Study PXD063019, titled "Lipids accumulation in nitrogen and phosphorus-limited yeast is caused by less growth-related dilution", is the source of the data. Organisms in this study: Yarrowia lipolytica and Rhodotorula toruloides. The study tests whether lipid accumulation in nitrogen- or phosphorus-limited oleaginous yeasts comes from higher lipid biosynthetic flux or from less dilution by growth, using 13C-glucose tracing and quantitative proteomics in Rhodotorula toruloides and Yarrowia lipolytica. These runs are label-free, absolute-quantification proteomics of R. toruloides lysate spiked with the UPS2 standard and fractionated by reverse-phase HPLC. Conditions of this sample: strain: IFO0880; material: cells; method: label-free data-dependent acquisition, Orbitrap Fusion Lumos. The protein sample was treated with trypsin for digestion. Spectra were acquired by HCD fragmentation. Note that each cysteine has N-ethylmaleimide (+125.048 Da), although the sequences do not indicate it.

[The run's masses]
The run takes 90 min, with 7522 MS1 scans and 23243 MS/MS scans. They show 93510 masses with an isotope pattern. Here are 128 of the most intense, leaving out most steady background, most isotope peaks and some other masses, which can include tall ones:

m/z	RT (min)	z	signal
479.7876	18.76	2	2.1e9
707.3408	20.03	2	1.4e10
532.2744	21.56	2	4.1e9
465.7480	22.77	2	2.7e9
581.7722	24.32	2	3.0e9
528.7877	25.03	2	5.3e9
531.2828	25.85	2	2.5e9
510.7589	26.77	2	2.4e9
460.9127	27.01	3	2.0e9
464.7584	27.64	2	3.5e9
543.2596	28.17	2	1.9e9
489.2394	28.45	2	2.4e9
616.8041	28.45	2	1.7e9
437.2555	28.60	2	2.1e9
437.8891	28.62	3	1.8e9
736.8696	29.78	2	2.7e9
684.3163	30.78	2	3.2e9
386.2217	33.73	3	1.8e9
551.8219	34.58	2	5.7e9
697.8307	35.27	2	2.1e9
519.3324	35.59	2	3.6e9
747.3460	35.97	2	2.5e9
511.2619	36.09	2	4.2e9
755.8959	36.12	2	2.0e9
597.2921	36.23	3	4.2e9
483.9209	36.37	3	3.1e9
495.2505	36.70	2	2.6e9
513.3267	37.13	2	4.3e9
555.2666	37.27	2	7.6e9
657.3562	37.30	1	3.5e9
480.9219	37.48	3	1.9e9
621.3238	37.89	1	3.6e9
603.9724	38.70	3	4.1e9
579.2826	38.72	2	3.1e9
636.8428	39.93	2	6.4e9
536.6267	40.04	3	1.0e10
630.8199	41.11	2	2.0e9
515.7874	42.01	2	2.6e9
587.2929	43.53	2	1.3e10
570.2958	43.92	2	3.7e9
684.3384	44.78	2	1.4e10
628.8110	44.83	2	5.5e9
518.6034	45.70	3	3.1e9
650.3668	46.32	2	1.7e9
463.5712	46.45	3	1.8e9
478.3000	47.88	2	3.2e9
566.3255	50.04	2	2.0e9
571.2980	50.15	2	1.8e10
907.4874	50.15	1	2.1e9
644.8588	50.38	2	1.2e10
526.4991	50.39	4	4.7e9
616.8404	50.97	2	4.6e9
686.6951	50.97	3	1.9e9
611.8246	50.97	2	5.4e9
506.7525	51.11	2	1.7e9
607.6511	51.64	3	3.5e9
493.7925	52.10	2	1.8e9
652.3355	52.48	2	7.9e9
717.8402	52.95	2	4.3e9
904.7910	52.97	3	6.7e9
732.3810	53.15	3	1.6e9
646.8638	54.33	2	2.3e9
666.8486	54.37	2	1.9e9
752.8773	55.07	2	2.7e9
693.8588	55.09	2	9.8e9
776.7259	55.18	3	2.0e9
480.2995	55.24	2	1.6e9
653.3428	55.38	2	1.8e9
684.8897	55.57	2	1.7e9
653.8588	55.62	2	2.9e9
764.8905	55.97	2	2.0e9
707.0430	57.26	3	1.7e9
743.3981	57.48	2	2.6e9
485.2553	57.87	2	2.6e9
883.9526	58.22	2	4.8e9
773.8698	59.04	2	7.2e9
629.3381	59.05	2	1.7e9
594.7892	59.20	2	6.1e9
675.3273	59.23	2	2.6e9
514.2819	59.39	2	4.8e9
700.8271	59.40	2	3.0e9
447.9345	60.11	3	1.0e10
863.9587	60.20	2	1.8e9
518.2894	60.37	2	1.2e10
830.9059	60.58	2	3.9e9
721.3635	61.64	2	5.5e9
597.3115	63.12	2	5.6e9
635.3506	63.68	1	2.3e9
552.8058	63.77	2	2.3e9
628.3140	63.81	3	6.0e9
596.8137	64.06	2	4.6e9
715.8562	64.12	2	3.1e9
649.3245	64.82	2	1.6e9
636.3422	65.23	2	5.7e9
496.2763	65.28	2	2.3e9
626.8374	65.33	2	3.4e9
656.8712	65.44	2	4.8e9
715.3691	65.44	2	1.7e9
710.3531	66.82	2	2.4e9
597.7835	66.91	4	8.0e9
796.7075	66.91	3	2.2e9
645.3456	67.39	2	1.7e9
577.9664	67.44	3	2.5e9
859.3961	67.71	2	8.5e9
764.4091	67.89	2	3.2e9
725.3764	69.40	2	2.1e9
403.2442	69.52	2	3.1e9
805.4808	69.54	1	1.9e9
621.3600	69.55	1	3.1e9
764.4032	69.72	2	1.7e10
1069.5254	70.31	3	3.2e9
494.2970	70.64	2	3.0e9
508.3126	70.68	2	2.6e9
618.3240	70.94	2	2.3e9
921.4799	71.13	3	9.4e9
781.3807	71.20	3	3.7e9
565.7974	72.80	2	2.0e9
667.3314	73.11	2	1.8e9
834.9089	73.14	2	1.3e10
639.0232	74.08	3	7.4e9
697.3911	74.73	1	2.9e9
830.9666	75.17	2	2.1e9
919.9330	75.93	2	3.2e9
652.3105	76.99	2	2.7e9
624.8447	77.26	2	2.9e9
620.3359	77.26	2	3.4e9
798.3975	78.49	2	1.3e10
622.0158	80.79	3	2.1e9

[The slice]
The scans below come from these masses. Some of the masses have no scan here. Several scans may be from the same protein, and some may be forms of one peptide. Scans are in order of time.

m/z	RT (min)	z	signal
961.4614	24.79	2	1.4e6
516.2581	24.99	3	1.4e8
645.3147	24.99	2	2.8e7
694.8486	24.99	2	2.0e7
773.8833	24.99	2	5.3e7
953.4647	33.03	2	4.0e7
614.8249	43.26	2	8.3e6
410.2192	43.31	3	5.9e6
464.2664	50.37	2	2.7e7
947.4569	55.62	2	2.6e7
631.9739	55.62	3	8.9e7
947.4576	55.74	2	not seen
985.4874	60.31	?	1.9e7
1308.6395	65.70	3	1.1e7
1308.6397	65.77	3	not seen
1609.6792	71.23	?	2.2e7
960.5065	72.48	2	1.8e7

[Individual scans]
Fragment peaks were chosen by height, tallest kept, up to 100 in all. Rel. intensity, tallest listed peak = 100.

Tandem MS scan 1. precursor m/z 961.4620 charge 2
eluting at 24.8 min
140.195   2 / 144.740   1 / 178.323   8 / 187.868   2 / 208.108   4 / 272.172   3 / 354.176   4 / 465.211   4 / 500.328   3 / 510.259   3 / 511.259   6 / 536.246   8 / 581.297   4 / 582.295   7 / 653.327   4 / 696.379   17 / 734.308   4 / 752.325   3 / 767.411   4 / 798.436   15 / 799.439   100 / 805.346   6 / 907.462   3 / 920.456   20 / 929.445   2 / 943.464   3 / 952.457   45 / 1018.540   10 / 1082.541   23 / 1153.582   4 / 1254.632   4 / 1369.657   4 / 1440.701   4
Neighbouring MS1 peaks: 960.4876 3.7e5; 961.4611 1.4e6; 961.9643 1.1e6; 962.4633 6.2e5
Suggested sequence: QPQQADTAPM[+15.9949]AAPQAQPR (prob. 0.99)
Source protein: BY PROTMAP: gi|472588504|gb|EMS25976.1| CCR4-NOT transcriptional complex subunit CAF120 [Rhodosporidium toruloides NP11] gi|647396296|emb|CDR38336.1| RHTO0S03e08394g1_1 [Rhodosporidium toruloides] (FGENESH: predicted gene_1.521, A0A0K3C835)
Matched peaks: {"y2 +PR": 272.17, "y6": 696.38, "y7 +A": 767.41, "y10 +PM[+15.9949]A": 1082.54, "y11 +A": 1153.58, "y12 +T": 1254.63, "y13 +D": 1369.66, "y14 +A": 1440.70, "b3 +QPQ": 354.18, "y5-NH3": 582.30, "y10-CH4SO": 1018.54, "b2-H2O": 208.11, "b4-NH3": 465.21, "b5-NH3": 536.25, "b7-NH3": 752.33, "p-H2O^2": 952.46}

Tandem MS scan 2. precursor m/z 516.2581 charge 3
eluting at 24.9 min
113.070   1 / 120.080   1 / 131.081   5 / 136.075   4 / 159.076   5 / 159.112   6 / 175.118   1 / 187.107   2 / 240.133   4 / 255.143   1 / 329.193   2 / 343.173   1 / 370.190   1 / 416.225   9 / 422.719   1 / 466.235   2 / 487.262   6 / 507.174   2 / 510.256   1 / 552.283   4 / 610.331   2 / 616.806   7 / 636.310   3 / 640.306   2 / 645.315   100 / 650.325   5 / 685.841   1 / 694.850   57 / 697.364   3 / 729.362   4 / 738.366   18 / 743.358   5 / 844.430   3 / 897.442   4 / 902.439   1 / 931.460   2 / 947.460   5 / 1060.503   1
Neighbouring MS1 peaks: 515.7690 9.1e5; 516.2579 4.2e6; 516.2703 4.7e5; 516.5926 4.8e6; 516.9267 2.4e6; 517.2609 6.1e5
Suggested sequence: ASVGERPAEYASGPR (prob. 0.99)
Source protein: BY PROTMAP: gi|472588504|gb|EMS25976.1| CCR4-NOT transcriptional complex subunit CAF120 [Rhodosporidium toruloides NP11] gi|647396296|emb|CDR38336.1| RHTO0S03e08394g1_1 [Rhodosporidium toruloides] (FGENESH: predicted gene_1.521, A0A0K3C835)
Matched peaks: {"y1 +R": 175.12, "y3 +GP": 329.19, "y4 +S": 416.23, "y5 +A": 487.26, "y6 +Y": 650.33, "y9 +PAE": 947.46, "y10^2 +R": 552.28, "y11^2 +E": 616.81, "y12^2 +G": 645.32, "y13^2 +V": 694.85, "y14^2 +S": 738.37, "b2 +AS": 159.08, "b7": 697.36, "b9 +AE": 897.44, "b10 +Y": 1060.50, "y2-NH3": 255.14, "y12-H2O^2": 636.31, "y13-H2O^2": 685.84, "y14-H2O^2": 729.36, "b3-H2O": 240.13, "a2": 131.08, "p-H2O^3": 510.26, "internal SV-CO": 159.11, "internal SV": 187.11, "internal GER": 343.17, "imm. Y": 136.08}

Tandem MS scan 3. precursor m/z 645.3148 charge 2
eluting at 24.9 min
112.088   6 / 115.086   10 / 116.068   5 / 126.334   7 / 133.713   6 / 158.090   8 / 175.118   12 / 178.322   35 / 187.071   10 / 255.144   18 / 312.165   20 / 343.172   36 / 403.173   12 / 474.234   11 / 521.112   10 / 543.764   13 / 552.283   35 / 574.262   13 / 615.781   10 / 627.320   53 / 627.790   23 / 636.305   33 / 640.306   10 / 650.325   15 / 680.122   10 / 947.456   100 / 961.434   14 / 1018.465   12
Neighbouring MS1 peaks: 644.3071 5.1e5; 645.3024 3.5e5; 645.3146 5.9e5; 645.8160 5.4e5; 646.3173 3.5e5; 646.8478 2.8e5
Against scan 2, the neutral mass is about 257.14 Da lighter. The two peak together, so the shorter may have broken off the longer in the ion source. The peaks in common include that scan's y1, y6, y9 and y10^2. Shifted by that mass: scan 2's b9 to 640.31 (b6 here).
Suggested sequence: GERPAEYASGPR (prob. 0.99)
Source protein: BY PROTMAP: gi|472588504|gb|EMS25976.1| CCR4-NOT transcriptional complex subunit CAF120 [Rhodosporidium toruloides NP11] gi|647396296|emb|CDR38336.1| RHTO0S03e08394g1_1 [Rhodosporidium toruloides] (FGENESH: predicted gene_1.521, A0A0K3C835)
Matched peaks: {"y1 +R": 175.12, "y6": 650.33, "y9 +PAE": 947.46, "y9^2": 474.23, "y10^2 +R": 552.28, "b2 +GE": 187.07, "b3 +R": 343.17, "b6 +PAE": 640.31, "b9 +YAS": 961.43, "b10 +G": 1018.47, "y1-NH3": 158.09, "y2-NH3": 255.14, "y3-NH3": 312.17, "y10-NH3^2": 543.76, "p-H2O^2": 636.31, "imm. R-NH3": 112.09}

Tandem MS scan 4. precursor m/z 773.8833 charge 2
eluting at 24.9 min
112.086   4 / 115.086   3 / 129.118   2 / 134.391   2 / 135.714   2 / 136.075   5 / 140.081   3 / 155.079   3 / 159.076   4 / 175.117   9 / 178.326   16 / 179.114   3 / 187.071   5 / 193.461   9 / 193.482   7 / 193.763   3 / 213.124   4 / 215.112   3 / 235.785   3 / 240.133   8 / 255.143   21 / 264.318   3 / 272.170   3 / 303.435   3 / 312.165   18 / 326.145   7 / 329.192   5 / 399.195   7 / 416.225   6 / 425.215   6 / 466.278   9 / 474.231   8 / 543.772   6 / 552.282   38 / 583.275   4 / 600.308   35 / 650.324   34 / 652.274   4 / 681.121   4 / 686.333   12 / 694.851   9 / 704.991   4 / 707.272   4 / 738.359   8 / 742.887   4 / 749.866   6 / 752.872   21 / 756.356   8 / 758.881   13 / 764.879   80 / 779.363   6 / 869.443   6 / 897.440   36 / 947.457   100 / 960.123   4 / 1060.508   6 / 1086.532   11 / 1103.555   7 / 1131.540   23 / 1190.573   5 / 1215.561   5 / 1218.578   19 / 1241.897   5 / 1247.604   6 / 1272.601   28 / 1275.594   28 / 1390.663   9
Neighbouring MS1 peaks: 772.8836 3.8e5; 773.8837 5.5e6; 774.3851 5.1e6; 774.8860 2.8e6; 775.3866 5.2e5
Same neutral mass as scan 2, at another charge and at about the same time. Shared peaks include scan 2's y1, y3, y4, y6, y9, y10^2, y13^2 and y14^2.
Suggested sequence: ASVGERPAEYASGPR (prob. 0.99)
Source protein: BY PROTMAP: gi|472588504|gb|EMS25976.1| CCR4-NOT transcriptional complex subunit CAF120 [Rhodosporidium toruloides NP11] gi|647396296|emb|CDR38336.1| RHTO0S03e08394g1_1 [Rhodosporidium toruloides] (FGENESH: predicted gene_1.521, A0A0K3C835)
Matched peaks: {"y1 +R": 175.12, "y2 +P": 272.17, "y3 +G": 329.19, "y4 +S": 416.23, "y6 +YA": 650.32, "y7 +E": 779.36, "y9 +PA": 947.46, "y9^2": 474.23, "y10 +R": 1103.56, "y10^2": 552.28, "y13^2 +VGE": 694.85, "y14^2 +S": 738.36, "b2 +AS": 159.08, "b6": 600.31, "b9 +PAE": 897.44, "b10 +Y": 1060.51, "b11 +A": 1131.54, "b12 +S": 1218.58, "b13 +G": 1275.59, "y2-NH3": 255.14, "y3-NH3": 312.17, "y4-NH3": 399.20, "y10-NH3": 1086.53, "y10-NH3^2": 543.77, "y11-NH3": 1215.56, "y12-NH3": 1272.60, "y13-NH3^2": 686.33, "b3-H2O": 240.13, "b6-NH3": 583.28, "a9": 869.44, "a12": 1190.57, "a13": 1247.60, "p-H2O^2": 764.88, "internal GP": 155.08, "internal GE": 187.07, "imm. R-NH3": 112.09, "imm. Y": 136.08}

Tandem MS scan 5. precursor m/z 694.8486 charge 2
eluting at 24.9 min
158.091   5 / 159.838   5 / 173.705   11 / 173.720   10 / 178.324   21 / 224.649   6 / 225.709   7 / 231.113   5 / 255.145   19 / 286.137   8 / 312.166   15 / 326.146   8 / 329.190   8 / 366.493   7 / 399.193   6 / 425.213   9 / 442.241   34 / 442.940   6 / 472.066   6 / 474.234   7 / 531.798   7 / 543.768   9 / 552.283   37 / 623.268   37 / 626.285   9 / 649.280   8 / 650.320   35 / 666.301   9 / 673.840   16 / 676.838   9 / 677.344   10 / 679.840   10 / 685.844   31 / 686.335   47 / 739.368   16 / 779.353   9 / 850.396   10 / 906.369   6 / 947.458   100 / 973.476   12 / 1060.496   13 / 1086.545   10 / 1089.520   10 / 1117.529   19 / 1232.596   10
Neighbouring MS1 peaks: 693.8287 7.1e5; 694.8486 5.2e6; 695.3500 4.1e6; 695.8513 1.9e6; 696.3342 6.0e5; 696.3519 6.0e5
Compared with scan 3, this peptide measures about 99.07 Da heavier. The two peak together, so the shorter may have broken off the longer in the ion source. Recurring here: that scan's y6, y9, y9^2 and y10^2. Shifted by that mass: that scan's b2 to 286.14 (b3 here), b3 to 442.24 (b4 here), b6 to 739.37 (b7 here), b9 to 1060.50 (b10 here), b10 to 1117.53 (b11 here).
Suggested sequence: VGERPAEYASGPR (prob. 0.99)
Source protein: BY PROTMAP: gi|472588504|gb|EMS25976.1| CCR4-NOT transcriptional complex subunit CAF120 [Rhodosporidium toruloides NP11] gi|647396296|emb|CDR38336.1| RHTO0S03e08394g1_1 [Rhodosporidium toruloides] (FGENESH: predicted gene_1.521, A0A0K3C835)
Matched peaks: {"y3 +GPR": 329.19, "y6 +YAS": 650.32, "y7 +E": 779.35, "y8 +A": 850.40, "y9 +P": 947.46, "y9^2": 474.23, "y10^2 +R": 552.28, "y11 +E": 1232.60, "b3 +VGE": 286.14, "b4 +R": 442.24, "b7 +PAE": 739.37, "b9 +YA": 973.48, "b10 +S": 1060.50, "b11 +G": 1117.53, "y1-NH3": 158.09, "y2-NH3": 255.15, "y3-NH3": 312.17, "y4-NH3": 399.19, "y10-NH3": 1086.55, "y10-NH3^2": 543.77, "b4-NH3": 425.21, "a11": 1089.52, "p-H2O^2": 685.84, "p-NH3^2": 686.34}

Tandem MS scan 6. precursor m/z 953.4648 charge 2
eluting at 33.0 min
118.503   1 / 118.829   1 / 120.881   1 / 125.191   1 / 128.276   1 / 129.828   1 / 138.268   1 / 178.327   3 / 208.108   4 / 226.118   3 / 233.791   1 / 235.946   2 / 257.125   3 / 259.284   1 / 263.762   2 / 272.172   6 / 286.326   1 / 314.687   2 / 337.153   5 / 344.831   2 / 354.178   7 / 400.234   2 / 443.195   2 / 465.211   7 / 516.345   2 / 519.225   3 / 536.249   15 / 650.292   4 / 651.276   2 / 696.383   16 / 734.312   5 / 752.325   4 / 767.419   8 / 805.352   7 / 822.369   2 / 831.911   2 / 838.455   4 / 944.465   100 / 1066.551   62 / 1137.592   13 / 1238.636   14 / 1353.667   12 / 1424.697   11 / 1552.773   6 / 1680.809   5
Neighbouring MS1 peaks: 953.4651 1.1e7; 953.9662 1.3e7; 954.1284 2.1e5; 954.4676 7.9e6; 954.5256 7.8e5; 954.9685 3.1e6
Compared with scan 1, this peptide measures about 15.99 Da lighter. Shared peaks include scan 1's b3, y2, y6 and y7. Shifted by that mass: scan 1's y10 to 1066.55, y11 to 1137.59, y12 to 1238.64, y13 to 1353.67, y14 to 1424.70.
Suggested sequence: QPQQADTAPMAAPQAQPR (prob. 0.99)
Source protein: BY PROTMAP: gi|472588504|gb|EMS25976.1| CCR4-NOT transcriptional complex subunit CAF120 [Rhodosporidium toruloides NP11] gi|647396296|emb|CDR38336.1| RHTO0S03e08394g1_1 [Rhodosporidium toruloides] (FGENESH: predicted gene_1.521, A0A0K3C835)
Matched peaks: {"y2 +PR": 272.17, "y3 +Q": 400.23, "y6 +PQA": 696.38, "y7 +A": 767.42, "y8 +A": 838.46, "y10 +PM": 1066.55, "y11 +A": 1137.59, "y12 +T": 1238.64, "y13 +D": 1353.67, "y14 +A": 1424.70, "y15 +Q": 1552.77, "y16 +Q": 1680.81, "b2 +QP": 226.12, "b3 +Q": 354.18, "y16-H2O^2": 831.91, "b2-H2O": 208.11, "b3-NH3": 337.15, "b4-NH3": 465.21, "b5-NH3": 536.25, "b6-H2O": 650.29, "b6-NH3": 651.28, "b7-NH3": 752.33, "b8-H2O": 822.37, "p-H2O^2": 944.47, "internal QQ": 257.13}

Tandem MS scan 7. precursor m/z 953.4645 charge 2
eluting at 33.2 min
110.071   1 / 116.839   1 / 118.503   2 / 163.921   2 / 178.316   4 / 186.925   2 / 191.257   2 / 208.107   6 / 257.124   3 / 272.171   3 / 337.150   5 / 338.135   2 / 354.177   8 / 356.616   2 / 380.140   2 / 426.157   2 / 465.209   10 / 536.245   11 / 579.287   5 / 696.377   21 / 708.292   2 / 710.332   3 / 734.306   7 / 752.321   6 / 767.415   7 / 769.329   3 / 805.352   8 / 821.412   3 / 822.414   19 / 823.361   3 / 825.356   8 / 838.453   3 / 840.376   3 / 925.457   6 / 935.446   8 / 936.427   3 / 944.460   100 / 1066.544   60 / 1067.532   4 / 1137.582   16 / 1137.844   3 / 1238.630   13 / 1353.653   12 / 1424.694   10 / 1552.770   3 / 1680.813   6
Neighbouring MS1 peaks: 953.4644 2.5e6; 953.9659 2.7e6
The same precursor as scan 6 and at about the same time. Shared peaks include that scan's y7, y8, y10, y11, y12, y13, y14 and y16.
Suggested sequence: QPQQADTAPMAAPQAQPR (prob. 0.99)
Source protein: BY PROTMAP: gi|472588504|gb|EMS25976.1| CCR4-NOT transcriptional complex subunit CAF120 [Rhodosporidium toruloides NP11] gi|647396296|emb|CDR38336.1| RHTO0S03e08394g1_1 [Rhodosporidium toruloides] (FGENESH: predicted gene_1.521, A0A0K3C835)
Matched peaks: {"y2 +PR": 272.17, "y6": 696.38, "y7 +A": 767.42, "y8 +A": 838.45, "y10 +PM": 1066.54, "y11 +A": 1137.58, "y12 +T": 1238.63, "y13 +D": 1353.65, "y14 +A": 1424.69, "y16 +QQ": 1680.81, "b3 +QPQ": 354.18, "b8": 840.38, "b2-H2O": 208.11, "b3-NH3": 337.15, "b4-NH3": 465.21, "b5-NH3": 536.25, "b7-NH3": 752.32, "b8-NH3": 823.36, "p-H2O^2": 944.46, "internal QQ": 257.12}

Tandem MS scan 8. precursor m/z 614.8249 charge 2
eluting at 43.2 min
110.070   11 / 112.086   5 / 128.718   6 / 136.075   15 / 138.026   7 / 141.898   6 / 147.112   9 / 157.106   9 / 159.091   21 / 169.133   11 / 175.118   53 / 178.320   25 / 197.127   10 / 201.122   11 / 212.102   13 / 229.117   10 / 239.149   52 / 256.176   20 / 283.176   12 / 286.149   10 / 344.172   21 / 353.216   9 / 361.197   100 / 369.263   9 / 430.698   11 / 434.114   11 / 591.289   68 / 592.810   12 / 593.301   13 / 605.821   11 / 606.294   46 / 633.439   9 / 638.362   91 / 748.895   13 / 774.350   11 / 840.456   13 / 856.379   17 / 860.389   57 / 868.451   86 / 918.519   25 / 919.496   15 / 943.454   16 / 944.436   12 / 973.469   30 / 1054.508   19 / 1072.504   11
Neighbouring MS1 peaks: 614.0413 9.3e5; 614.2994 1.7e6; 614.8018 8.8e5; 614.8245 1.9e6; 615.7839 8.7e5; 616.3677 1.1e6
Suggested sequence: VRLPGDTEWR (prob. 0.99)
Source protein: BY PROTMAP: gi|472588504|gb|EMS25976.1| CCR4-NOT transcriptional complex subunit CAF120 [Rhodosporidium toruloides NP11] gi|647396296|emb|CDR38336.1| RHTO0S03e08394g1_1 [Rhodosporidium toruloides] (FGENESH: predicted gene_1.521, A0A0K3C835)
Matched peaks: {"y1 +R": 175.12, "y2 +W": 361.20, "y4 +TE": 591.29, "y7 +PGD": 860.39, "y7^2": 430.70, "y8 +L": 973.47, "b2 +VR": 256.18, "b3 +L": 369.26, "b6 +PGD": 638.36, "b8 +TE": 868.45, "y1-H2O": 157.11, "y2-NH3": 344.17, "b2-NH3": 239.15, "a8": 840.46, "p-H2O^2": 605.82, "imm. R-NH3": 112.09, "imm. W": 159.09}

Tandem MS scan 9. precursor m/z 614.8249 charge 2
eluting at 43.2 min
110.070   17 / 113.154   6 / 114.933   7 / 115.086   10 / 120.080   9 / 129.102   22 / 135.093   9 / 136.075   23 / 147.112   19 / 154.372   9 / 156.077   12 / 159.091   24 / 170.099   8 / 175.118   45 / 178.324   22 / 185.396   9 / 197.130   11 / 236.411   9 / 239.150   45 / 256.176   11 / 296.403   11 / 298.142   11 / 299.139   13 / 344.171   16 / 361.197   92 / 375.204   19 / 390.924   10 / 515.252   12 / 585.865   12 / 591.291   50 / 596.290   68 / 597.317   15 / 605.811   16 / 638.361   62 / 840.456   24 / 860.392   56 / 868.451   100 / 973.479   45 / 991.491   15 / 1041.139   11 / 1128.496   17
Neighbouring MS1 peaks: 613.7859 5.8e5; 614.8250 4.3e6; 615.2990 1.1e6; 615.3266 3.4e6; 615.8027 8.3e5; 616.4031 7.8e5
The same precursor as scan 8 and at about the same time. Recurring here: scan 8's b2, b6, b8, y1, y2, y4, y7 and y8.
Suggested sequence: VRLPGDTEWR (prob. 0.99)
Source protein: BY PROTMAP: gi|472588504|gb|EMS25976.1| CCR4-NOT transcriptional complex subunit CAF120 [Rhodosporidium toruloides NP11] gi|647396296|emb|CDR38336.1| RHTO0S03e08394g1_1 [Rhodosporidium toruloides] (FGENESH: predicted gene_1.521, A0A0K3C835)
Matched peaks: {"y1 +R": 175.12, "y2 +W": 361.20, "y4 +TE": 591.29, "y7 +PGD": 860.39, "y8 +L": 973.48, "b2 +VR": 256.18, "b6": 638.36, "b8 +TE": 868.45, "y2-NH3": 344.17, "b2-NH3": 239.15, "a8": 840.46, "p-H2O^2": 605.81, "imm. W": 159.09}

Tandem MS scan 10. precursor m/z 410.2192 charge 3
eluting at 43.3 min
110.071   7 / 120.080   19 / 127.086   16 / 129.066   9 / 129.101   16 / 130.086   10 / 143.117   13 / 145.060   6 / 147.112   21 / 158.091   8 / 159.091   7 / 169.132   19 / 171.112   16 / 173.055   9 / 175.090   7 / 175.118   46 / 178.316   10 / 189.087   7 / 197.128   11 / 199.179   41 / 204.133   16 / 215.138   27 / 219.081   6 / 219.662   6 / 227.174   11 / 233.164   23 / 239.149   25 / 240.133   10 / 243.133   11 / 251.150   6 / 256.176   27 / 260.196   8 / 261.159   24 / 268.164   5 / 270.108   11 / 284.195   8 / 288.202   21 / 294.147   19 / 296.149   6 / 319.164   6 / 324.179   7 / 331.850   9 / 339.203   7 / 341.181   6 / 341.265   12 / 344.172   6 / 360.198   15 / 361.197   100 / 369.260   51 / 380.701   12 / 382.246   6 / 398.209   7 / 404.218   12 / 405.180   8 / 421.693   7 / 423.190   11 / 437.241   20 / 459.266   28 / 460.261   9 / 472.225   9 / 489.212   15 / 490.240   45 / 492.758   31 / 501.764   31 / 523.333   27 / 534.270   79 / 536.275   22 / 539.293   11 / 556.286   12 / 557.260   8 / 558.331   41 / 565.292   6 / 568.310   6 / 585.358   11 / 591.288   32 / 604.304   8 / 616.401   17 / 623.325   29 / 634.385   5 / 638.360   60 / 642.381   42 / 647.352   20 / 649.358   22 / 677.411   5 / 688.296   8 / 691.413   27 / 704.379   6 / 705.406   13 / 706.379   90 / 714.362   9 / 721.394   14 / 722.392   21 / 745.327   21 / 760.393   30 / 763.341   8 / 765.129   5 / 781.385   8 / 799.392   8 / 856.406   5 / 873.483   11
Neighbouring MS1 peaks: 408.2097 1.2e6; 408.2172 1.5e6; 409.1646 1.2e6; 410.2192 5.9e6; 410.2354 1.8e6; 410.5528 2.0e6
The same neutral mass as scan 8, at another charge and at about the same time. Shared peaks include that scan's b2, b3, b6, y1, y2 and y4.
Suggested sequence: VRLPGDTEWR (prob. 0.99)
Source protein: BY PROTMAP: gi|472588504|gb|EMS25976.1| CCR4-NOT transcriptional complex subunit CAF120 [Rhodosporidium toruloides NP11] gi|647396296|emb|CDR38336.1| RHTO0S03e08394g1_1 [Rhodosporidium toruloides] (FGENESH: predicted gene_1.521, A0A0K3C835)
Matched peaks: {"y1 +R": 175.12, "y2 +W": 361.20, "y3 +E": 490.24, "y4 +T": 591.29, "y4^2": 296.15, "y6 +GD": 763.34, "y9^2 +RLP": 565.29, "b2 +VR": 256.18, "b3 +L": 369.26, "b5 +PG": 523.33, "b6 +D": 638.36, "y1-NH3": 158.09, "y2-NH3": 344.17, "y3-H2O": 472.23, "y6-H2O": 745.33, "y7-H2O^2": 421.69, "y9-H2O^2": 556.29, "b2-NH3": 239.15, "b2-NH3^2": 120.08, "b7-H2O": 721.39, "a3": 341.27, "p-H2O^3": 404.22, "internal LPG": 268.16, "internal PGD": 270.11, "imm. W": 159.09}

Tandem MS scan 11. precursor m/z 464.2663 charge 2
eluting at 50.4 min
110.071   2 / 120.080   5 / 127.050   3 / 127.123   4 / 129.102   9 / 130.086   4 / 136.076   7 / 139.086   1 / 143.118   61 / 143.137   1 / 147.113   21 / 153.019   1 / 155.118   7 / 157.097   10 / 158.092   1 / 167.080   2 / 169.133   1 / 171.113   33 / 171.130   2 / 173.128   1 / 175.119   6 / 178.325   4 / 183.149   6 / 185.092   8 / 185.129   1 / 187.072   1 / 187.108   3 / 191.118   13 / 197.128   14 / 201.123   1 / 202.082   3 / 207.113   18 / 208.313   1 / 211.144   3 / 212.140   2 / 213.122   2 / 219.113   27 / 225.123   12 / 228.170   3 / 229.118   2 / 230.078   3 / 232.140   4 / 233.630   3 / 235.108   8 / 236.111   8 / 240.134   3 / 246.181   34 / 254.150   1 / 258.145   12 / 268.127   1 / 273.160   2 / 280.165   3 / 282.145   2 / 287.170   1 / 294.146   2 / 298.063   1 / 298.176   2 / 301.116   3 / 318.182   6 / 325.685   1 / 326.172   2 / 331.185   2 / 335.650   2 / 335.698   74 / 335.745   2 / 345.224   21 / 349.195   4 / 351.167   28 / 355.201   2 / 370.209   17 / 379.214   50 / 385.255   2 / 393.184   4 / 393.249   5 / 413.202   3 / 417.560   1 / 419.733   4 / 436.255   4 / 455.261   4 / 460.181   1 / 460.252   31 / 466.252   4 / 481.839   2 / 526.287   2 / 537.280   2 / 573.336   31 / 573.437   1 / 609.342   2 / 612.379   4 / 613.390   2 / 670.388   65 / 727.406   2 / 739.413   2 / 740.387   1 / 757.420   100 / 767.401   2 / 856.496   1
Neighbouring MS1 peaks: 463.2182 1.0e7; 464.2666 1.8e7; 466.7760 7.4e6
Suggested sequence: AVSPLDLGR (prob. 0.99)
Source protein: BY PROTMAP: gi|472588504|gb|EMS25976.1| CCR4-NOT transcriptional complex subunit CAF120 [Rhodosporidium toruloides NP11] gi|647396296|emb|CDR38336.1| RHTO0S03e08394g1_1 [Rhodosporidium toruloides] (FGENESH: predicted gene_1.521, A0A0K3C835)
Matched peaks: {"y1 +R": 175.12, "y2 +G": 232.14, "y3 +L": 345.22, "y4 +D": 460.25, "y5 +L": 573.34, "y5^2": 287.17, "y6 +P": 670.39, "y6^2": 335.70, "y7 +S": 757.42, "y7^2": 379.21, "y8 +V": 856.50, "b2 +AV": 171.11, "b3 +S": 258.15, "b4 +P": 355.20, "y1-NH3": 158.09, "y7-H2O": 739.41, "y7-NH3": 740.39, "y7-H2O^2": 370.21, "b3-H2O": 240.13, "a2": 143.12, "p-H2O^2": 455.26, "internal SP-CO": 157.10, "internal SP-H2O": 167.08, "internal PL-CO": 183.15, "internal SP": 185.09, "internal VS": 187.11, "internal LD-CO": 201.12, "internal PL": 211.14, "internal LD": 229.12, "internal SPL-H2O": 280.17, "internal SPL": 298.18, "internal PLD": 326.17, "internal SPLD": 413.20}

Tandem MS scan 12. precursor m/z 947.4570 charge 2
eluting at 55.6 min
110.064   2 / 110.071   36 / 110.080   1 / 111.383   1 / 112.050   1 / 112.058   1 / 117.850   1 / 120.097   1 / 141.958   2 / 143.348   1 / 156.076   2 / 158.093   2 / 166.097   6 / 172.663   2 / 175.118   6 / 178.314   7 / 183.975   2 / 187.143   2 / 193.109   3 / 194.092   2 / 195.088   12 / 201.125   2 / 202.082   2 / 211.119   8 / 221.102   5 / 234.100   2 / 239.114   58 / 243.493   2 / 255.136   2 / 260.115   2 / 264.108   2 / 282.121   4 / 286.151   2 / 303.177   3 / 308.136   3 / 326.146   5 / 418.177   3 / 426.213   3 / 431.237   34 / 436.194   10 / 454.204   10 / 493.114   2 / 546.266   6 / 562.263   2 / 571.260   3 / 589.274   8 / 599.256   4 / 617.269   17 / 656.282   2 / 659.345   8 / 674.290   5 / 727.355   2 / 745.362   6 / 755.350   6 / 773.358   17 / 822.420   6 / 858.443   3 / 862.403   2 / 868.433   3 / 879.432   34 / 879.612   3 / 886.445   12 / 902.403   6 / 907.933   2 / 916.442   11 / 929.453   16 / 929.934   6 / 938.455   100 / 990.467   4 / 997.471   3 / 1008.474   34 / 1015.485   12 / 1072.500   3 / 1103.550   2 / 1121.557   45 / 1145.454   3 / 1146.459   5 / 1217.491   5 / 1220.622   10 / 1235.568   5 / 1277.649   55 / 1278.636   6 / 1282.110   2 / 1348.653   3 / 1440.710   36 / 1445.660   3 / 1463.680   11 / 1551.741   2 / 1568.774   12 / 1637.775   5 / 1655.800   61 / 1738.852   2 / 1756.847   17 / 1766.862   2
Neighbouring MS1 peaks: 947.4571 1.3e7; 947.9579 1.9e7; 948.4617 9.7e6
Suggested sequence: HTSQYGVIEGYLDQQR (prob. 0.99)
Source protein: BY PROTMAP: gi|472588504|gb|EMS25976.1| CCR4-NOT transcriptional complex subunit CAF120 [Rhodosporidium toruloides NP11] gi|647396296|emb|CDR38336.1| RHTO0S03e08394g1_1 [Rhodosporidium toruloides] (FGENESH: predicted gene_1.521, A0A0K3C835)
Matched peaks: {"y1 +R": 175.12, "y2 +Q": 303.18, "y3 +Q": 431.24, "y4 +D": 546.27, "y5 +L": 659.35, "y7 +GY": 879.43, "y8 +E": 1008.47, "y9 +I": 1121.56, "y10 +V": 1220.62, "y11 +G": 1277.65, "y12 +Y": 1440.71, "y13 +Q": 1568.77, "y14 +S": 1655.80, "y15 +T": 1756.85, "b2 +HT": 239.11, "b3 +S": 326.15, "b4 +Q": 454.20, "b5 +Y": 617.27, "b6 +G": 674.29, "b7 +V": 773.36, "b8 +I": 886.45, "b9 +E": 1015.49, "b10 +G": 1072.50, "b11 +Y": 1235.57, "b12 +L": 1348.65, "b13 +D": 1463.68, "y1-NH3": 158.09, "y2-NH3": 286.15, "y7-NH3": 862.40, "y8-H2O": 990.47, "y9-H2O": 1103.55, "y13-NH3": 1551.74, "y15-H2O": 1738.85, "b2-H2O": 221.10, "b3-H2O": 308.14, "b4-H2O": 436.19, "b5-H2O": 599.26, "b6-H2O": 656.28, "b7-H2O": 755.35, "b8-H2O": 868.43, "b9-H2O": 997.47, "b13-H2O": 1445.66, "a2": 211.12, "a4": 426.21, "a5": 589.27, "a7": 745.36, "a8": 858.44, "p-H2O^2": 938.46, "imm. H": 110.07}

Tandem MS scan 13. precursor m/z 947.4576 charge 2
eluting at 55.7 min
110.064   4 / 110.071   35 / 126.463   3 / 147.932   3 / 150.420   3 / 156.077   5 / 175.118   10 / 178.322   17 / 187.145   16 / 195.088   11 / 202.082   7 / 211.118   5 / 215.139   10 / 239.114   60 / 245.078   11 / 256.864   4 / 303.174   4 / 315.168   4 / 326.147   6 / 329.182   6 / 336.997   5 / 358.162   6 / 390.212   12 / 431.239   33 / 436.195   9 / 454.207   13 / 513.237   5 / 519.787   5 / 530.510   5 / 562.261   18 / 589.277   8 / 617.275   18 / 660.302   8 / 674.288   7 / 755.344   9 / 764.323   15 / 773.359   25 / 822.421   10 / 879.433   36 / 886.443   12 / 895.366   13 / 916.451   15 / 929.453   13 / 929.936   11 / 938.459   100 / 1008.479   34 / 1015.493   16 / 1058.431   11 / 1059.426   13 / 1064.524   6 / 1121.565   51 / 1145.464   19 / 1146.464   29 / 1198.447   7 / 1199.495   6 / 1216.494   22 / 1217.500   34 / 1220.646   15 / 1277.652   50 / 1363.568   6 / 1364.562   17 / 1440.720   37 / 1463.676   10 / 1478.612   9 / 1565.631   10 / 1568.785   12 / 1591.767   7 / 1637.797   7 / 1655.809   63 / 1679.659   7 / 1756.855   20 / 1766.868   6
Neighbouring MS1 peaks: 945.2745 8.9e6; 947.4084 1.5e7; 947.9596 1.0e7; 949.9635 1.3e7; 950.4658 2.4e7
Same precursor as scan 12 and at about the same time. Shared peaks include scan 12's y8, y9, y10, y11, y12, y13, y14 and y15.
Suggested sequence: HTSQYGVIEGYLDQQR (prob. 0.99)
Source protein: BY PROTMAP: gi|472588504|gb|EMS25976.1| CCR4-NOT transcriptional complex subunit CAF120 [Rhodosporidium toruloides NP11] gi|647396296|emb|CDR38336.1| RHTO0S03e08394g1_1 [Rhodosporidium toruloides] (FGENESH: predicted gene_1.521, A0A0K3C835)
Matched peaks: {"y1 +R": 175.12, "y2 +Q": 303.17, "y3 +Q": 431.24, "y6 +YLD": 822.42, "y7 +G": 879.43, "y8 +E": 1008.48, "y9 +I": 1121.57, "y10 +V": 1220.65, "y11 +G": 1277.65, "y12 +Y": 1440.72, "y13 +Q": 1568.79, "y14 +S": 1655.81, "y15 +T": 1756.86, "b2 +HT": 239.11, "b3 +S": 326.15, "b4 +Q": 454.21, "b5 +Y": 617.28, "b6 +G": 674.29, "b7 +V": 773.36, "b8 +I": 886.44, "b9 +E": 1015.49, "b13": 1463.68, "b14 +Q": 1591.77, "y14-H2O": 1637.80, "b4-H2O": 436.20, "b7-H2O": 755.34, "a2": 211.12, "a5": 589.28, "p-H2O^2": 938.46, "imm. H": 110.07}

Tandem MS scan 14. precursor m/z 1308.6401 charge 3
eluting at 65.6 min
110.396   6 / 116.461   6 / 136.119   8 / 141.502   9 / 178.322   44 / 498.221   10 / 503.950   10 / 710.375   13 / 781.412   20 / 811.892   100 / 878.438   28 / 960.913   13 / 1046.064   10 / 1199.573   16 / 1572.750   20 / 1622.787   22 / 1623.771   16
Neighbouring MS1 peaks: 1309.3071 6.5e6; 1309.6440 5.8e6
Suggested sequence: DGPVEVLAN[+0.9840]GAARPTTQPAPASAEPPQTSSFPSSFAQNK (prob. 0.55)
Source protein: BY PROTMAP: gi|472588504|gb|EMS25976.1| CCR4-NOT transcriptional complex subunit CAF120 [Rhodosporidium toruloides NP11] gi|647396296|emb|CDR38336.1| RHTO0S03e08394g1_1 [Rhodosporidium toruloides] (FGENESH: predicted gene_1.521, A0A0K3C835), if the peptide is right
Matched peaks: {"y8": 878.44, "y11 +SSF": 1199.57, "y15": 1622.79, "y15^2": 811.89, "b5": 498.22, "b7 +VL": 710.38, "b8 +A": 781.41}

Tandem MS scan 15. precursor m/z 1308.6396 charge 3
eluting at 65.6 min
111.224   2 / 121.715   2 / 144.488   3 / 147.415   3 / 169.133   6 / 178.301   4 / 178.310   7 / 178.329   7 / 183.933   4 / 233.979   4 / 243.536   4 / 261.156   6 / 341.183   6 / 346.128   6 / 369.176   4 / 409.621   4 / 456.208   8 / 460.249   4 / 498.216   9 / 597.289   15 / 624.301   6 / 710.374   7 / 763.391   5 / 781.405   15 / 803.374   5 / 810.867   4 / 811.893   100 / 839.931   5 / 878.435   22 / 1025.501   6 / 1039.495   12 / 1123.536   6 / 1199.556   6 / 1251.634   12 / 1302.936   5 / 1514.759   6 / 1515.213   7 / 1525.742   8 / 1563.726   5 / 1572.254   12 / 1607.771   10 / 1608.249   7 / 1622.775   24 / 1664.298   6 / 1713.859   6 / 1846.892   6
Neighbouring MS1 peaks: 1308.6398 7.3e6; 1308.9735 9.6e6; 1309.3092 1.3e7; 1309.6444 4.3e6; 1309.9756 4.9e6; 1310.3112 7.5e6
Suggested sequence: DGPVEVLAN[+0.9840]GAARPTTQPAPASAEPPQTSSFPSSFAQNK (prob. 0.40)
Source protein: BY PROTMAP: gi|472588504|gb|EMS25976.1| CCR4-NOT transcriptional complex subunit CAF120 [Rhodosporidium toruloides NP11] gi|647396296|emb|CDR38336.1| RHTO0S03e08394g1_1 [Rhodosporidium toruloides] (FGENESH: predicted gene_1.521, A0A0K3C835), if the peptide is right
Matched peaks: {"y2 +NK": 261.16, "y4 +AQ": 460.25, "y8": 878.44, "y9 +F": 1025.50, "y11 +SS": 1199.56, "y14 +PQT": 1525.74, "y15 +P": 1622.78, "y15^2": 811.89, "y20^2": 1039.50, "y22^2 +PA": 1123.54, "y30^2": 1514.76, "y32^2 +AN[+0.9840]": 1607.77, "y33^2 +L": 1664.30, "y34^2 +V": 1713.86, "b4": 369.18, "b5 +E": 498.22, "b6 +V": 597.29, "b7 +L": 710.37, "b8 +A": 781.41, "b13": 1251.63, "b17^2": 839.93, "b32^2": 1572.25, "y15-NH3^2": 803.37, "b8-H2O": 763.39, "b31-NH3^2": 1515.21, "b32-NH3^2": 1563.73, "a4": 341.18, "internal PASAE": 456.21}

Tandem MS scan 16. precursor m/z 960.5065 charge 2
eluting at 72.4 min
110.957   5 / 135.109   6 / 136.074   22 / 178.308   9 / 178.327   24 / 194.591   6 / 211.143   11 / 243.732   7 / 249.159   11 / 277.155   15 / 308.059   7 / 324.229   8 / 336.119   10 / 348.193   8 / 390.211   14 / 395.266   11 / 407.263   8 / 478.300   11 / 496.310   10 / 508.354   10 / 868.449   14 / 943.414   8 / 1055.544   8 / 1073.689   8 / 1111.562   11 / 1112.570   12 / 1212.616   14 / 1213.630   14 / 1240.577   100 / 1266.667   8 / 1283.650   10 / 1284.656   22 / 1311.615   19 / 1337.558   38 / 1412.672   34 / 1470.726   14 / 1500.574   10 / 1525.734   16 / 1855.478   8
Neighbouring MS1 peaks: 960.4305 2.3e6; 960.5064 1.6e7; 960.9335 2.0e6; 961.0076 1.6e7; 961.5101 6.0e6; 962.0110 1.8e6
Suggested sequence: LAPIITAPSLYTSSN[+0.9840]GSAR (prob. 0.85)
Source protein: BY PROTMAP: gi|472588504|gb|EMS25976.1| CCR4-NOT transcriptional complex subunit CAF120 [Rhodosporidium toruloides NP11] gi|647396296|emb|CDR38336.1| RHTO0S03e08394g1_1 [Rhodosporidium toruloides] (FGENESH: predicted gene_1.521, A0A0K3C835)
Matched peaks: {"y4": 390.21, "y9": 943.41, "y12 +PSL": 1240.58, "y13 +A": 1311.62, "y14 +T": 1412.67, "y15 +I": 1525.73, "y17^2 +PI": 868.45, "b4": 395.27, "b5 +I": 508.35, "internal PI": 211.14, "internal LY-CO": 249.16, "internal LY": 277.16, "internal PII": 324.23, "imm. Y": 136.07}

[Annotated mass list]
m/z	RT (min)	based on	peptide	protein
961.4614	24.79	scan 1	QPQQADTAPM[+15.9949]AAPQAQPR	BY PROTMAP: gi|472588504|gb|EMS25976.1| CCR4-NOT transcriptional complex subunit CAF120 [Rhodosporidium toruloides NP11] gi|647396296|emb|CDR38336.1| RHTO0S03e08394g1_1 [Rhodosporidium toruloides] (A0A0K3C835)
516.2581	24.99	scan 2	ASVGERPAEYASGPR	BY PROTMAP: gi|472588504|gb|EMS25976.1| CCR4-NOT transcriptional complex subunit CAF120 [Rhodosporidium toruloides NP11] gi|647396296|emb|CDR38336.1| RHTO0S03e08394g1_1 [Rhodosporidium toruloides] (A0A0K3C835)
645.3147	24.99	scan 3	GERPAEYASGPR	BY PROTMAP: gi|472588504|gb|EMS25976.1| CCR4-NOT transcriptional complex subunit CAF120 [Rhodosporidium toruloides NP11] gi|647396296|emb|CDR38336.1| RHTO0S03e08394g1_1 [Rhodosporidium toruloides] (A0A0K3C835)
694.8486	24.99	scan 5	VGERPAEYASGPR	BY PROTMAP: gi|472588504|gb|EMS25976.1| CCR4-NOT transcriptional complex subunit CAF120 [Rhodosporidium toruloides NP11] gi|647396296|emb|CDR38336.1| RHTO0S03e08394g1_1 [Rhodosporidium toruloides] (A0A0K3C835)
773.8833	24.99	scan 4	ASVGERPAEYASGPR	BY PROTMAP: gi|472588504|gb|EMS25976.1| CCR4-NOT transcriptional complex subunit CAF120 [Rhodosporidium toruloides NP11] gi|647396296|emb|CDR38336.1| RHTO0S03e08394g1_1 [Rhodosporidium toruloides] (A0A0K3C835)
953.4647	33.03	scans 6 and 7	QPQQADTAPMAAPQAQPR	BY PROTMAP: gi|472588504|gb|EMS25976.1| CCR4-NOT transcriptional complex subunit CAF120 [Rhodosporidium toruloides NP11] gi|647396296|emb|CDR38336.1| RHTO0S03e08394g1_1 [Rhodosporidium toruloides] (A0A0K3C835)
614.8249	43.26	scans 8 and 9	VRLPGDTEWR	BY PROTMAP: gi|472588504|gb|EMS25976.1| CCR4-NOT transcriptional complex subunit CAF120 [Rhodosporidium toruloides NP11] gi|647396296|emb|CDR38336.1| RHTO0S03e08394g1_1 [Rhodosporidium toruloides] (A0A0K3C835)
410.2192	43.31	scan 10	VRLPGDTEWR	BY PROTMAP: gi|472588504|gb|EMS25976.1| CCR4-NOT transcriptional complex subunit CAF120 [Rhodosporidium toruloides NP11] gi|647396296|emb|CDR38336.1| RHTO0S03e08394g1_1 [Rhodosporidium toruloides] (A0A0K3C835)
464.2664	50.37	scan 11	AVSPLDLGR	BY PROTMAP: gi|472588504|gb|EMS25976.1| CCR4-NOT transcriptional complex subunit CAF120 [Rhodosporidium toruloides NP11] gi|647396296|emb|CDR38336.1| RHTO0S03e08394g1_1 [Rhodosporidium toruloides] (A0A0K3C835)
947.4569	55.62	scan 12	HTSQYGVIEGYLDQQR	BY PROTMAP: gi|472588504|gb|EMS25976.1| CCR4-NOT transcriptional complex subunit CAF120 [Rhodosporidium toruloides NP11] gi|647396296|emb|CDR38336.1| RHTO0S03e08394g1_1 [Rhodosporidium toruloides] (A0A0K3C835)
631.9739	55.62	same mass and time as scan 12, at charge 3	HTSQYGVIEGYLDQQR	BY PROTMAP: gi|472588504|gb|EMS25976.1| CCR4-NOT transcriptional complex subunit CAF120 [Rhodosporidium toruloides NP11] gi|647396296|emb|CDR38336.1| RHTO0S03e08394g1_1 [Rhodosporidium toruloides] (A0A0K3C835)
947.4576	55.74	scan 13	HTSQYGVIEGYLDQQR	BY PROTMAP: gi|472588504|gb|EMS25976.1| CCR4-NOT transcriptional complex subunit CAF120 [Rhodosporidium toruloides NP11] gi|647396296|emb|CDR38336.1| RHTO0S03e08394g1_1 [Rhodosporidium toruloides] (A0A0K3C835)
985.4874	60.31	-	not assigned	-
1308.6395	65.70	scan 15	DGPVEVLAN[+0.9840]GAARPTTQPAPASAEPPQTSSFPSSFAQNK (only a guess)	BY PROTMAP: gi|472588504|gb|EMS25976.1| CCR4-NOT transcriptional complex subunit CAF120 [Rhodosporidium toruloides NP11] gi|647396296|emb|CDR38336.1| RHTO0S03e08394g1_1 [Rhodosporidium toruloides] (A0A0K3C835), if the peptide is right
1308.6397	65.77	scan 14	DGPVEVLAN[+0.9840]GAARPTTQPAPASAEPPQTSSFPSSFAQNK (uncertain)	BY PROTMAP: gi|472588504|gb|EMS25976.1| CCR4-NOT transcriptional complex subunit CAF120 [Rhodosporidium toruloides NP11] gi|647396296|emb|CDR38336.1| RHTO0S03e08394g1_1 [Rhodosporidium toruloides] (A0A0K3C835), if the peptide is right
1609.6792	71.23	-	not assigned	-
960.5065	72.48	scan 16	LAPIITAPSLYTSSN[+0.9840]GSAR	BY PROTMAP: gi|472588504|gb|EMS25976.1| CCR4-NOT transcriptional complex subunit CAF120 [Rhodosporidium toruloides NP11] gi|647396296|emb|CDR38336.1| RHTO0S03e08394g1_1 [Rhodosporidium toruloides] (A0A0K3C835)

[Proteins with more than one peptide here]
- Scans 1, 2, 3, 4, 5, 6, 7, 8, 9, 10, 11, 12, 13 and 16: 8 peptides of BY PROTMAP: gi|472588504|gb|EMS25976.1| CCR4-NOT transcriptional complex subunit CAF120 [Rhodosporidium toruloides NP11] gi|647396296|emb|CDR38336.1| RHTO0S03e08394g1_1 [Rhodosporidium toruloides] (FGENESH: predicted gene_1.521, A0A0K3C835). These scans cover residues 339-348, 680-728, 782-800 and 1588-1596 of its 1606 residues. Scans 14 and 15 may belong here too.